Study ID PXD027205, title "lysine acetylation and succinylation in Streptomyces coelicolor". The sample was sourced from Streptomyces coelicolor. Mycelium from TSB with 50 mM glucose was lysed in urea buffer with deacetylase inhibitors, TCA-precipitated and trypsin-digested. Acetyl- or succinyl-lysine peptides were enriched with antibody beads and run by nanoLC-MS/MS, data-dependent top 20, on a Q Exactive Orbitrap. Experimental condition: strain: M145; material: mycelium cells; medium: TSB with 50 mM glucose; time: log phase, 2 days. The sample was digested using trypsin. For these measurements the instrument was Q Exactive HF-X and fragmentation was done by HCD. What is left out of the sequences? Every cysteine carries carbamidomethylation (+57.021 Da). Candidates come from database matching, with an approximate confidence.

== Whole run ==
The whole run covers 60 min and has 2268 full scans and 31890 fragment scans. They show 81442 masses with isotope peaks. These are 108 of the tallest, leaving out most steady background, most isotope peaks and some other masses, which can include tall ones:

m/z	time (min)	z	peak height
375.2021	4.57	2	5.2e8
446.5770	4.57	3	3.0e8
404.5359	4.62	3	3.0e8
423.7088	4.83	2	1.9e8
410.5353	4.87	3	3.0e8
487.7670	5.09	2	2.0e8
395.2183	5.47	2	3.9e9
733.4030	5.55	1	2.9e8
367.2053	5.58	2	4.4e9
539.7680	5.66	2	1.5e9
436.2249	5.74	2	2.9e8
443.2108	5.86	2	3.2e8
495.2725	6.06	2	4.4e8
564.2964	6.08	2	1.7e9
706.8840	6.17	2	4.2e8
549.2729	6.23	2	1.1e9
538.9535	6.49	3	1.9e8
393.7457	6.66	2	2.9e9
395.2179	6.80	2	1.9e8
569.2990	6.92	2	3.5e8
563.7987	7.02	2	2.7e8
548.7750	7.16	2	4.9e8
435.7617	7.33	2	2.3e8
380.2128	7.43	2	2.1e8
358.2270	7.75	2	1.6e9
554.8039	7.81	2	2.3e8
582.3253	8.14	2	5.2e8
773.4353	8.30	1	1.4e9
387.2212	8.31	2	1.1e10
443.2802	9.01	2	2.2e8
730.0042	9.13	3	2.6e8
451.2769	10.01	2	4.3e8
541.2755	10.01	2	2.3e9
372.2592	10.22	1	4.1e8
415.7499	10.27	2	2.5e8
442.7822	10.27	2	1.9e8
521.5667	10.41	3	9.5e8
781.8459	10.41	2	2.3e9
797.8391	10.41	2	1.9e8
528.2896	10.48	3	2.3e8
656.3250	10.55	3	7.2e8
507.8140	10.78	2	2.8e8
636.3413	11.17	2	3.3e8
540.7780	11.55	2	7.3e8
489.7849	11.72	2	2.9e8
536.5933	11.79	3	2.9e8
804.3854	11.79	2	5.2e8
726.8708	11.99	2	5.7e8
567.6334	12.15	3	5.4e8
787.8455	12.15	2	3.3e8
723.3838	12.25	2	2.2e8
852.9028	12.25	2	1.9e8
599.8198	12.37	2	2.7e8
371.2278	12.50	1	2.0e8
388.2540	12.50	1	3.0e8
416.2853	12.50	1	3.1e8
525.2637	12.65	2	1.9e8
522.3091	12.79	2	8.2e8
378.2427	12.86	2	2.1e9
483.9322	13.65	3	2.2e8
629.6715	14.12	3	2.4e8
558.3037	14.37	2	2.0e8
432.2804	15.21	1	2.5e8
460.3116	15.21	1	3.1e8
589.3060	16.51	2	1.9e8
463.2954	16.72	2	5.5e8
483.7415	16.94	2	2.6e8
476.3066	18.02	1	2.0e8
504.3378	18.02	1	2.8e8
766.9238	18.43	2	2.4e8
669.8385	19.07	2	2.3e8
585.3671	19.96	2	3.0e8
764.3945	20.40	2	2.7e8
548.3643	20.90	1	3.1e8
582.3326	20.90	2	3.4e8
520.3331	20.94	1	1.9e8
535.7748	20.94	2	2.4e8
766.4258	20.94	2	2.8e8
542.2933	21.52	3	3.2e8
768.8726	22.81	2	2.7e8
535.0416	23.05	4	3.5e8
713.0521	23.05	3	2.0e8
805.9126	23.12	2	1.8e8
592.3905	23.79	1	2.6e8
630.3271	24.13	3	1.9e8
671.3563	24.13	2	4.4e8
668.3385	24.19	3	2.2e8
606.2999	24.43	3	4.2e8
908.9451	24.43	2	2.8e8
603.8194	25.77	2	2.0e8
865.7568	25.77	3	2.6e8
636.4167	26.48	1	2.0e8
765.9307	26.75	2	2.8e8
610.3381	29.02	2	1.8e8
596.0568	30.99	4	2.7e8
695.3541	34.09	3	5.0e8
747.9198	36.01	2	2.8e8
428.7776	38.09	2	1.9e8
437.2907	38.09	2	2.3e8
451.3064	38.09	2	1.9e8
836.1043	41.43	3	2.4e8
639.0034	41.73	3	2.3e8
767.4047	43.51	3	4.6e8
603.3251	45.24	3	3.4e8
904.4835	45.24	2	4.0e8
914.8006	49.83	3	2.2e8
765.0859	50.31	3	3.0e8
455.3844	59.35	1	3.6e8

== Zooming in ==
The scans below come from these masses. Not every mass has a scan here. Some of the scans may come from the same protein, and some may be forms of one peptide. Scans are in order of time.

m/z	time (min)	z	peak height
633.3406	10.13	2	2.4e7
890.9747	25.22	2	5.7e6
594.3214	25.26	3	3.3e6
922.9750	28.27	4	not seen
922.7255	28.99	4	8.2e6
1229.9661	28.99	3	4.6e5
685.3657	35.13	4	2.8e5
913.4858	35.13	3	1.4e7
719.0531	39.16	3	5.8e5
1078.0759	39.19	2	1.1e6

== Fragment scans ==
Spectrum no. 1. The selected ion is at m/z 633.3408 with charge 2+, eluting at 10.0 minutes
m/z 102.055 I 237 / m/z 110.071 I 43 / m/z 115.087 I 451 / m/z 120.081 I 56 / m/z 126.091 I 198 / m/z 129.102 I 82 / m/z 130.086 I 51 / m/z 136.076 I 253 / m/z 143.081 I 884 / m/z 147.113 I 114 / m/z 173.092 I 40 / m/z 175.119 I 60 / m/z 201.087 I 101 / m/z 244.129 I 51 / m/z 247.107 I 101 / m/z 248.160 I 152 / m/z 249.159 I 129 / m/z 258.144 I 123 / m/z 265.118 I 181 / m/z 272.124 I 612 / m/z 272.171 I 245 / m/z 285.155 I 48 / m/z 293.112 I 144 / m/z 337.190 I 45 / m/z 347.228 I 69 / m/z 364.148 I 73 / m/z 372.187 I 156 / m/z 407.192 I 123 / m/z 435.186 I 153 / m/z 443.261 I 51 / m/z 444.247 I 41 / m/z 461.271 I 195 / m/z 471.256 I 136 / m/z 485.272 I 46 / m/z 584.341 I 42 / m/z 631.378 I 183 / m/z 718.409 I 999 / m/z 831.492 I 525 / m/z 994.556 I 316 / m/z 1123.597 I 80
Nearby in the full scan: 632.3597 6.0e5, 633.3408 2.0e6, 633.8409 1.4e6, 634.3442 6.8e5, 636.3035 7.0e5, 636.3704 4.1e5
Best hit: AAEYISK(ac)NVTK
Certainty: high, 99%
Protein: Succinate--CoA ligase [ADP-forming] subunit alpha (sucD, Q9KY55)
Fragment ions: 718.409 is y(6), 143.081 is b(2), 272.124 is b(3), 831.492 is y(7), 115.087 is a(2), 994.556 is y(8), 136.076 is immonium Y, 102.055 is immonium E, 126.091 is immonium K(ac)-17, 461.271 is y(4), 631.378 is y(5), 265.118 is int. EY-28, 372.187 is int. SK(ac)N, 435.186 is b(4), 248.160 is y(2), 293.112 is int. EY, 471.256 is int. SK(ac)NV, 258.144 is int. SK(ac), 407.192 is a(4), 147.113 is y(1), 201.087 is int. AE, 129.102 is y(1)-18, 1123.597 is y(9), 364.148 is int. AEY, 347.228 is y(3), 244.129 is a(3), 443.261 is y(4)-18, 130.086 is y(1)-17, 285.155 is int. K(ac)N, 485.272 is int. ISK(ac)N, 444.247 is y(4)-17, 173.092 is int. AE-28

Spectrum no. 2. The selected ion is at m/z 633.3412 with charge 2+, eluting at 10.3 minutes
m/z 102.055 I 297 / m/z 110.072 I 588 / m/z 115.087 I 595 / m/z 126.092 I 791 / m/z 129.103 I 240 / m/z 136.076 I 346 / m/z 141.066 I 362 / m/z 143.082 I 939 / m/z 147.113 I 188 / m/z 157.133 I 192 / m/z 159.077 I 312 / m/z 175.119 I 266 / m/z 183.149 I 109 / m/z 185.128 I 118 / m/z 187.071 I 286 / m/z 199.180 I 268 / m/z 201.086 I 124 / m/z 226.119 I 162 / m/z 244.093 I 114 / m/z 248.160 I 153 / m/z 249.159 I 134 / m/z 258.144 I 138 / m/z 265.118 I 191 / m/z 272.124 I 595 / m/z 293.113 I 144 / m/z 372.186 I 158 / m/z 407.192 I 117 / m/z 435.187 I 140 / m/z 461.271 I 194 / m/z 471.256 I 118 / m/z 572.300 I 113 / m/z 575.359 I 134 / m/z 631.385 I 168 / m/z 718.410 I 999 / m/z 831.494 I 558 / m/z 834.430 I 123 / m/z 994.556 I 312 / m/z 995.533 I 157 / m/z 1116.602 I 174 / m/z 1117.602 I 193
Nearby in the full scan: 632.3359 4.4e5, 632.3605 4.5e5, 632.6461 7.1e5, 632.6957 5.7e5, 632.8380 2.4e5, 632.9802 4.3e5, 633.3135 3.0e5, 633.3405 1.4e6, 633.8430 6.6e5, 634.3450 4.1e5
The same precursor as scan 1 and at about the same time. The peaks in common include scan 1's b(3), b(4), y(1), y(2), y(4), y(6), y(7) and y(8).
Best hit: AAEYISK(ac)NVTK
Certainty: high, 99%
Protein: Succinate--CoA ligase [ADP-forming] subunit alpha (sucD, Q9KY55)
Fragment ions: 718.410 is y(6), 143.082 is b(2), 126.092 is immonium K(ac)-17, 272.124 is b(3), 115.087 is a(2), 831.494 is y(7), 136.076 is immonium Y, 994.556 is y(8), 102.055 is immonium E, 129.103 is y(1)-18, 461.271 is y(4), 265.118 is int. EY-28, 147.113 is y(1), 372.186 is int. SK(ac)N, 248.160 is y(2), 293.113 is int. EY, 435.187 is b(4), 258.144 is int. SK(ac), 201.086 is int. AE, 471.256 is int. SK(ac)NV, 407.192 is a(4)

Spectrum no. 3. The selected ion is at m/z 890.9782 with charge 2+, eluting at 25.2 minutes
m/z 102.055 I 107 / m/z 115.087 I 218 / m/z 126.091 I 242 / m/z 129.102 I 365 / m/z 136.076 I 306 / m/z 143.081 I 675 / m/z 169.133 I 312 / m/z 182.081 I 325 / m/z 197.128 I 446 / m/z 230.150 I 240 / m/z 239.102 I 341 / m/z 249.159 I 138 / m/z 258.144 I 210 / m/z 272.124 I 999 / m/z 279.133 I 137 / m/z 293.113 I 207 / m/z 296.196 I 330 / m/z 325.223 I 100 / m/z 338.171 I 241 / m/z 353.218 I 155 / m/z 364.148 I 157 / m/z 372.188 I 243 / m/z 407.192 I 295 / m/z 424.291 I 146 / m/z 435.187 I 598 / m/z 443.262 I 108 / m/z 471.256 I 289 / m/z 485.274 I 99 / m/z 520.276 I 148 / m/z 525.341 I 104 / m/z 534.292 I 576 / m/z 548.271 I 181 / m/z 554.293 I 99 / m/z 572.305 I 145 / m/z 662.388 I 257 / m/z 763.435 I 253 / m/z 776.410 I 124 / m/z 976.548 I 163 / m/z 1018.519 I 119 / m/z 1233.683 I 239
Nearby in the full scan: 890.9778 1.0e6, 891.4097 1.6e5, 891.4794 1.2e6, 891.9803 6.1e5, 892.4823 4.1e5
Relative to scan 2, the neutral mass is about 515.27 Da heavier. The peaks in common include scan 2's b(2), b(3) and b(4). Moved by the same mass: scan 2's y(1) to 662.388 (y(6) here), y(2) to 763.435 (y(7) here), y(4) to 976.548 (y(9) here), y(6) to 1233.683 (y(11) here).
Best hit: AAEYISK(ac)NVTKPVVGY
Certainty: high, 99%
Protein: Succinate--CoA ligase [ADP-forming] subunit alpha (sucD, Q9KY55)
Fragment ions: 272.124 is b(3), 143.081 is b(2), 435.187 is b(4), 534.292 is y(5), 197.128 is int. PV, 239.102 is y(2), 296.196 is int. PVV, 182.081 is y(1), 169.133 is int. PV-28, 136.076 is immonium Y, 407.192 is a(4), 471.256 is int. SK(ac)NV, 662.388 is y(6), 763.435 is y(7), 372.188 is int. SK(ac)N, 126.091 is immonium K(ac)-17, 338.171 is y(3), 230.150 is int. TK, 1233.683 is y(11), 115.087 is a(2), 258.144 is int. SK(ac), 293.113 is int. EY, 548.271 is b(5), 976.548 is y(9), 364.148 is int. AEY, 353.218 is int. PVVG, 520.276 is a(5), 424.291 is int. KPVV, 1018.519 is b(9), 443.262 is int. NVTK, 102.055 is immonium E, 325.223 is int. KPV, 485.274 is int. ISK(ac)N

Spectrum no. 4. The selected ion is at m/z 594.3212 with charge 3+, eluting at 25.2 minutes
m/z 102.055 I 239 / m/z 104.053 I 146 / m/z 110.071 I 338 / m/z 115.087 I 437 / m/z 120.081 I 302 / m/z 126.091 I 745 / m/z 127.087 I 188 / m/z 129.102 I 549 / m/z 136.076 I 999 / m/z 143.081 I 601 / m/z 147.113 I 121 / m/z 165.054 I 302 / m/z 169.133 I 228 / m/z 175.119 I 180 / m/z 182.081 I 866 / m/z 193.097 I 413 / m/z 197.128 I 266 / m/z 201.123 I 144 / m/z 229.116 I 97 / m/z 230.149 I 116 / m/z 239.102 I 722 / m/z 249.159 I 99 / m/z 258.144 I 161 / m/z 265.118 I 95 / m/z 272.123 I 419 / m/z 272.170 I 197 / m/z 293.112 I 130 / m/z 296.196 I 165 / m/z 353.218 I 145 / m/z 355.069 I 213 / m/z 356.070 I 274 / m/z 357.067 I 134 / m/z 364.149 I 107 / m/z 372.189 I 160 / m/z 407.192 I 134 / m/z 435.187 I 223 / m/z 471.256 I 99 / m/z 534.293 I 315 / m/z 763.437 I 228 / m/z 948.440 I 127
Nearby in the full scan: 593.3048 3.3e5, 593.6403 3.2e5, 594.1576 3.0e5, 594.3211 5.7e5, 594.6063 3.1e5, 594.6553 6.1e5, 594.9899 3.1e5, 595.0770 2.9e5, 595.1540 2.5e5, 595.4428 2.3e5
Same neutral mass as scan 3, at another charge and at about the same time. The peaks in common include scan 3's b(2), b(3), b(4), y(1), y(2), y(5) and y(7).
Best hit: AAEYISK(ac)NVTKPVVGY
Certainty: fairly high, 90%
Protein: Succinate--CoA ligase [ADP-forming] subunit alpha (sucD, Q9KY55)
Fragment ions: 136.076 is immonium Y, 182.081 is y(1), 126.091 is immonium K(ac)-17, 239.102 is y(2), 143.081 is b(2), 115.087 is a(2), 272.123 is b(3), 534.293 is y(5), 197.128 is int. PV, 102.055 is immonium E, 763.437 is y(7), 169.133 is int. PV-28, 435.187 is b(4), 296.196 is int. PVV, 258.144 is int. SK(ac), 372.189 is int. SK(ac)N, 353.218 is int. PVVG, 201.123 is int. IS, 407.192 is a(4), 293.112 is int. EY, 230.149 is int. TK, 364.149 is int. AEY, 471.256 is int. SK(ac)NV, 265.118 is int. EY-28

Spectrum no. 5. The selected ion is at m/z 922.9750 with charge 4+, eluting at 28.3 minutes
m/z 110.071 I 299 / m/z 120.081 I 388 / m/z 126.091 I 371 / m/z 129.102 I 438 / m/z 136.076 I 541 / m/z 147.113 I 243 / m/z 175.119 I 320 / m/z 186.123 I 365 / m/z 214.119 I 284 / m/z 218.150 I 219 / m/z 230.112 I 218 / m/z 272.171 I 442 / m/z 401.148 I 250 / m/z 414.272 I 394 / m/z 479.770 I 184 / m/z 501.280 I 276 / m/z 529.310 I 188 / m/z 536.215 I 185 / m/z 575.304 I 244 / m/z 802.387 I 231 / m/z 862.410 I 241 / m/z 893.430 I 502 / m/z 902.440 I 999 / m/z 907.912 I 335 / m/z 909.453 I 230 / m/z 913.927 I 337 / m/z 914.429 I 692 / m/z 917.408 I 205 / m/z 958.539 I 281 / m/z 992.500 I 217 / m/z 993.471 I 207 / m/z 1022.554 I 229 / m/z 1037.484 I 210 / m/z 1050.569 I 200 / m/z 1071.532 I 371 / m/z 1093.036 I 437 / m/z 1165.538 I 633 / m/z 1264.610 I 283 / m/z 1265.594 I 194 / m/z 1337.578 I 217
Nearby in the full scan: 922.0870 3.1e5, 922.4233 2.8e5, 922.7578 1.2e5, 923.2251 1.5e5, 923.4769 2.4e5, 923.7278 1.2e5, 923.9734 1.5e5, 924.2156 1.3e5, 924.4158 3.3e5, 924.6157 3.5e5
Best hit: NVTK(ac)PVVGYVAGFTAPEGKTMGHAGAIVSGSSGTAQAK as its M+1 isotope
Certainty: low, 40%
Next best: NVTKPVVGYVAGFTAPEGK(ac)TMGHAGAIVSGSSGTAQAK as its M+1 isotope (very low, 20%)
Protein: Succinate--CoA ligase [ADP-forming] subunit alpha (sucD, Q9KY55), if the peptide is right
Fragment ions (first sequence): 136.076 is immonium Y, 893.430 is y(10), 129.102 is y(1)-18, 120.081 is immonium F, 1071.532 is y(23)^2+, 126.091 is immonium K(ac)-17, 186.123 is a(2), 110.071 is immonium H, 214.119 is b(2), 147.113 is y(1), 218.150 is y(2), 230.112 is int. GTA, 992.500 is y(11)

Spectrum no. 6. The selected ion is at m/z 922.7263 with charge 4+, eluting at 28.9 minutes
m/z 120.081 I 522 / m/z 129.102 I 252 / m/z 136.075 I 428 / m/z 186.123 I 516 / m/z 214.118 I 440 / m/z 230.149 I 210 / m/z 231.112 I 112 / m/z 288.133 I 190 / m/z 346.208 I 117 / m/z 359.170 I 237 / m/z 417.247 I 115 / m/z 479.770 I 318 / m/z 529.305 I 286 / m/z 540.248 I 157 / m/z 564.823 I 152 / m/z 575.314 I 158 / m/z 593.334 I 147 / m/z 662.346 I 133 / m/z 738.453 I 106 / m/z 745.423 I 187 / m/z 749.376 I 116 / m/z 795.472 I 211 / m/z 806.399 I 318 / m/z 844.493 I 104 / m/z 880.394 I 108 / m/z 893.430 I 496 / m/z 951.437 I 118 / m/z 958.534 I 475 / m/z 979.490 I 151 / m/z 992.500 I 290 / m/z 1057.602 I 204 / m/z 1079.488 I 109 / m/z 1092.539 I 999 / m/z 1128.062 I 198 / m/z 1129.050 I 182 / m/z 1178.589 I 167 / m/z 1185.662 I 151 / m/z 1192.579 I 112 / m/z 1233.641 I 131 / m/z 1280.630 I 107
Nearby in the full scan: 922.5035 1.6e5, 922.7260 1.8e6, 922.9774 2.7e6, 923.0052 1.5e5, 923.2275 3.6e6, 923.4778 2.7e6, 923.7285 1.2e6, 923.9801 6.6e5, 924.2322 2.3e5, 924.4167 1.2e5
Best hit: NVTKPVVGYVAGFTAPEGK(ac)TMGHAGAIVSGSSGTAQAK
Certainty: high, 99%
Protein: Succinate--CoA ligase [ADP-forming] subunit alpha (sucD, Q9KY55)
Fragment ions: 1092.539 is y(23)^2+, 120.081 is immonium F, 186.123 is a(2), 893.430 is y(10), 958.534 is b(9), 214.118 is b(2), 136.075 is immonium Y, 479.770 is b(9)^2+, 806.399 is y(9), 992.500 is y(11), 529.305 is b(10)^2+, 129.102 is y(1)-18, 795.472 is b(8), 230.149 is int. TK, 1057.602 is b(10), 1128.062 is y(24)^2+, 1178.589 is y(25)^2+, 575.314 is y(6), 564.823 is b(11)^2+, 979.490 is y(21)^2+, 1185.662 is b(12), 593.334 is b(12)^2+, 662.346 is y(7), 1233.641 is y(14), 346.208 is y(3), 749.376 is y(8), 417.247 is y(4), 1280.630 is y(27)^2+, 738.453 is b(7)

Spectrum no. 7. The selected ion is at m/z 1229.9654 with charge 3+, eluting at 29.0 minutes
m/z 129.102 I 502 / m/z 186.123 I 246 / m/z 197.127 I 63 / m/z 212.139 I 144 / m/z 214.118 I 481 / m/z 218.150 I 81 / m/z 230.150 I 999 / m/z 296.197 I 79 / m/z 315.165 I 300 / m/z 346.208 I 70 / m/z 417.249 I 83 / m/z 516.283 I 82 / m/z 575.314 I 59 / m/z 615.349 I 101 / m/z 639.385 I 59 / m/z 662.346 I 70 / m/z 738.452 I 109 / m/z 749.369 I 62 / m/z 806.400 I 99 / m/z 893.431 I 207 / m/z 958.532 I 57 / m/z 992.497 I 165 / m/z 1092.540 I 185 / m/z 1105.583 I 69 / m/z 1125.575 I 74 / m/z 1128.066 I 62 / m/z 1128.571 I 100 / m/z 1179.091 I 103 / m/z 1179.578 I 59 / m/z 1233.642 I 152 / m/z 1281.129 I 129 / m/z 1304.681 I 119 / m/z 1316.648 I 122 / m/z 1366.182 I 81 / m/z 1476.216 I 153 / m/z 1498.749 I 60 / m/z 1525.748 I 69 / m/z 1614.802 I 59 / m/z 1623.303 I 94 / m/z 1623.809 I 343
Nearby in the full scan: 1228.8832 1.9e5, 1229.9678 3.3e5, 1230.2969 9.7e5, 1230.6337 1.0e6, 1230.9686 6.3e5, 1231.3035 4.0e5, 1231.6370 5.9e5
The same neutral mass as scan 6, in a different charge state and at about the same time. Recurring here: scan 6's y(7), y(8), y(9), y(10), y(11), y(14), y(23)^2+ and y(24)^2+.
Best hit: NVTKPVVGYVAGFTAPEGK(ac)TMGHAGAIVSGSSGTAQAK
Certainty: high, 99%
Protein: Succinate--CoA ligase [ADP-forming] subunit alpha (sucD, Q9KY55)
Fragment ions: 230.150 is int. TK, 129.102 is y(1)-18, 214.118 is b(2), 1623.809 is y(34)^2+ 13C, 315.165 is b(3), 186.123 is a(2), 893.431 is y(10), 1092.540 is y(23)^2+, 992.497 is y(11), 1233.642 is y(14), 212.139 is int. TK-18, 1304.681 is y(15), 738.452 is b(7), 615.349 is int. PVVGYV, 1128.571 is y(24)^2+ 13C, 806.400 is y(9), 1623.303 is y(34)^2+, 417.249 is y(4), 516.283 is int. PVVGY, 218.150 is y(2), 296.197 is int. PVV, 662.346 is y(7), 346.208 is y(3), 1105.583 is y(12), 197.127 is int. PV, 1128.066 is y(24)^2+, 749.369 is y(8), 1498.749 is y(17), 1614.802 is y(34)-17^2+, 639.385 is b(6), 575.314 is y(6), 958.532 is b(9)

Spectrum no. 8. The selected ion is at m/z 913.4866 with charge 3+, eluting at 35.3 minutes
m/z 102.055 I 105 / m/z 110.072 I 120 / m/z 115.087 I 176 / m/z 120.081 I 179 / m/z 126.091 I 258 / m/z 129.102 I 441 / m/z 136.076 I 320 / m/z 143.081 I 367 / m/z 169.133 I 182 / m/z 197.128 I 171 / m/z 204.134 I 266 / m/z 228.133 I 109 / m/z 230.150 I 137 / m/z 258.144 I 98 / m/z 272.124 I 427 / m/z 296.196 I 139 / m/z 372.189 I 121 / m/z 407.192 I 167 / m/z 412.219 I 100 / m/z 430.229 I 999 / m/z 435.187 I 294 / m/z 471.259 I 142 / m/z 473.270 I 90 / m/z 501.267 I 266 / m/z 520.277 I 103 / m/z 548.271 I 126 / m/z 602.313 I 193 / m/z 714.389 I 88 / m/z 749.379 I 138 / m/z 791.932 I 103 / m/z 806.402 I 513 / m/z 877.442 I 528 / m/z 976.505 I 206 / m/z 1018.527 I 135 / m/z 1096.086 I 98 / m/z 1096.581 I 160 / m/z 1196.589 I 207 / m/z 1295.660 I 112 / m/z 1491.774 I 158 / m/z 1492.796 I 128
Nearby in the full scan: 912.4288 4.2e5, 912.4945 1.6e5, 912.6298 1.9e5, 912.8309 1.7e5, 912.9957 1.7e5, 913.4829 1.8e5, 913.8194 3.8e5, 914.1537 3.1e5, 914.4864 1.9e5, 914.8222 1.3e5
Against scan 3, this peptide measures about 957.50 Da heavier. The peaks in common include that scan's b(2), b(3), b(4), b(5) and b(9). Moved by the same mass: that scan's y(2) to 1196.589 (y(12) here), y(3) to 1295.660 (y(13) here), y(5) to 1491.774 (y(15) here).
Best hit: AAEYISK(ac)NVTKPVVGYVAGFTAPEGK
Certainty: fairly high, 90%
Next best: AAEYISKNVTK(ac)PVVGYVAGFTAPEGK (very low, 5%)
Protein: Succinate--CoA ligase [ADP-forming] subunit alpha (sucD, Q9KY55)
Fragment ions (first sequence): 430.229 is y(4), 877.442 is y(9), 806.402 is y(8), 129.102 is y(1)-18, 272.124 is b(3), 143.081 is b(2), 136.076 is immonium Y, 435.187 is b(4), 501.267 is y(5), 204.134 is y(2), 126.091 is immonium K(ac)-17, 1196.589 is y(12), 976.505 is y(10), 602.313 is y(6), 169.133 is int. PV-28, 120.081 is immonium F, 115.087 is a(2), 197.128 is int. PV, 407.192 is a(4), 1096.581 is y(21)^2+ 13C, 1491.774 is y(15), 471.259 is int. SK(ac)NV, 296.196 is int. PVV, 749.379 is y(7), 230.150 is int. TK, 1018.527 is b(9), 548.271 is b(5), 372.189 is int. SK(ac)N, 1295.660 is y(13), 228.133 is int. VAG, 102.055 is immonium E, 520.277 is a(5), 791.932 is b(15)-17^2+, 412.219 is y(4)-18, 258.144 is int. SK(ac), 1096.086 is y(21)^2+

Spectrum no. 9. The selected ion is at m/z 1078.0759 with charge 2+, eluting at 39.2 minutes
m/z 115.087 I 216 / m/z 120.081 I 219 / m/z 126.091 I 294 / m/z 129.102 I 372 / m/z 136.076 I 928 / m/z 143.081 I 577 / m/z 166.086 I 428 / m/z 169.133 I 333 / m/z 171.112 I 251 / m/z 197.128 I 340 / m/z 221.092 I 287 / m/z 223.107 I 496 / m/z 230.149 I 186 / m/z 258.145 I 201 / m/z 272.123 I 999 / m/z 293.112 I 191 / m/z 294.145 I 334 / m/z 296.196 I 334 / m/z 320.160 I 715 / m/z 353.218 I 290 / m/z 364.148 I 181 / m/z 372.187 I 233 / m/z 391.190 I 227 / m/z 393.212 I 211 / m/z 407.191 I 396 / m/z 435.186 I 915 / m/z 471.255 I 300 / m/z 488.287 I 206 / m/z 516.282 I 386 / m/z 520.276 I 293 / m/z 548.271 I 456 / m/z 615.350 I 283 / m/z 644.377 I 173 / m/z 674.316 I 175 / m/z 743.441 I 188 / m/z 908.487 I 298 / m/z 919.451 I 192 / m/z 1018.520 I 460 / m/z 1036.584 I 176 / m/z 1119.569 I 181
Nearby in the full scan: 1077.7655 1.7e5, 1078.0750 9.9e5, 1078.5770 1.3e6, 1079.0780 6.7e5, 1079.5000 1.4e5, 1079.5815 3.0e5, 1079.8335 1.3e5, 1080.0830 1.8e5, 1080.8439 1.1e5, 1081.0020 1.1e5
Relative to scan 3, the neutral mass is about 374.20 Da heavier. The peaks in common include that scan's b(2), b(3), b(4), b(5) and b(9). Moved by the same mass: scan 3's y(5) to 908.487 (y(9) here), y(6) to 1036.584 (y(10) here).
Best hit: AAEYISK(ac)NVTKPVVGYVAGF
Certainty: high, 99%
Protein: Succinate--CoA ligase [ADP-forming] subunit alpha (sucD, Q9KY55)
Fragment ions: 272.123 is b(3), 136.076 is immonium Y, 435.186 is b(4), 320.160 is int. VGY, 143.081 is b(2), 223.107 is y(2), 1018.520 is b(9), 548.271 is b(5), 166.086 is y(1), 407.191 is a(4), 516.282 is int. PVVGY, 197.128 is int. PV, 296.196 is int. PVV, 294.145 is y(3), 169.133 is int. PV-28, 471.255 is int. SK(ac)NV, 908.487 is y(9), 126.091 is immonium K(ac)-17, 520.276 is a(5), 353.218 is int. PVVG, 221.092 is int. GY, 615.350 is int. PVVGYV, 171.112 is int. VA, 372.187 is int. SK(ac)N, 120.081 is immonium F, 115.087 is a(2), 393.212 is y(4), 258.145 is int. SK(ac), 919.451 is b(8), 293.112 is int. EY, 230.149 is int. TK, 364.148 is int. AEY, 1119.569 is b(10), 1036.584 is y(10)

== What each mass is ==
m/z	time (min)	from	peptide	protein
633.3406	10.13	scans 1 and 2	AAEYISK(ac)NVTK	sucD
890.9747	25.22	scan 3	AAEYISK(ac)NVTKPVVGY	sucD
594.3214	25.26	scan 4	AAEYISK(ac)NVTKPVVGY	sucD
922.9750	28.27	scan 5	NVTK(ac)PVVGYVAGFTAPEGKTMGHAGAIVSGSSGTAQAK as its M+1 isotope (only a guess)	sucD, if the peptide is right
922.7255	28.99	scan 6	NVTKPVVGYVAGFTAPEGK(ac)TMGHAGAIVSGSSGTAQAK	sucD
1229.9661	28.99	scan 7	NVTKPVVGYVAGFTAPEGK(ac)TMGHAGAIVSGSSGTAQAK	sucD
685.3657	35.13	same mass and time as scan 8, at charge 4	AAEYISK(ac)NVTKPVVGYVAGFTAPEGK (site uncertain)	sucD
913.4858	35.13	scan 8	AAEYISK(ac)NVTKPVVGYVAGFTAPEGK (site uncertain)	sucD
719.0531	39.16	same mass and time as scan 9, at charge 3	AAEYISK(ac)NVTKPVVGYVAGF	sucD
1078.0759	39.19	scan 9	AAEYISK(ac)NVTKPVVGYVAGF	sucD

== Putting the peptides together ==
- Scans 1, 2, 3, 4, 6, 7, 8 and 9: 5 peptides of Succinate--CoA ligase [ADP-forming] subunit alpha (sucD, Q9KY55). These scans cover residues 222-266 of its 294 residues. Scan 5 may belong here too.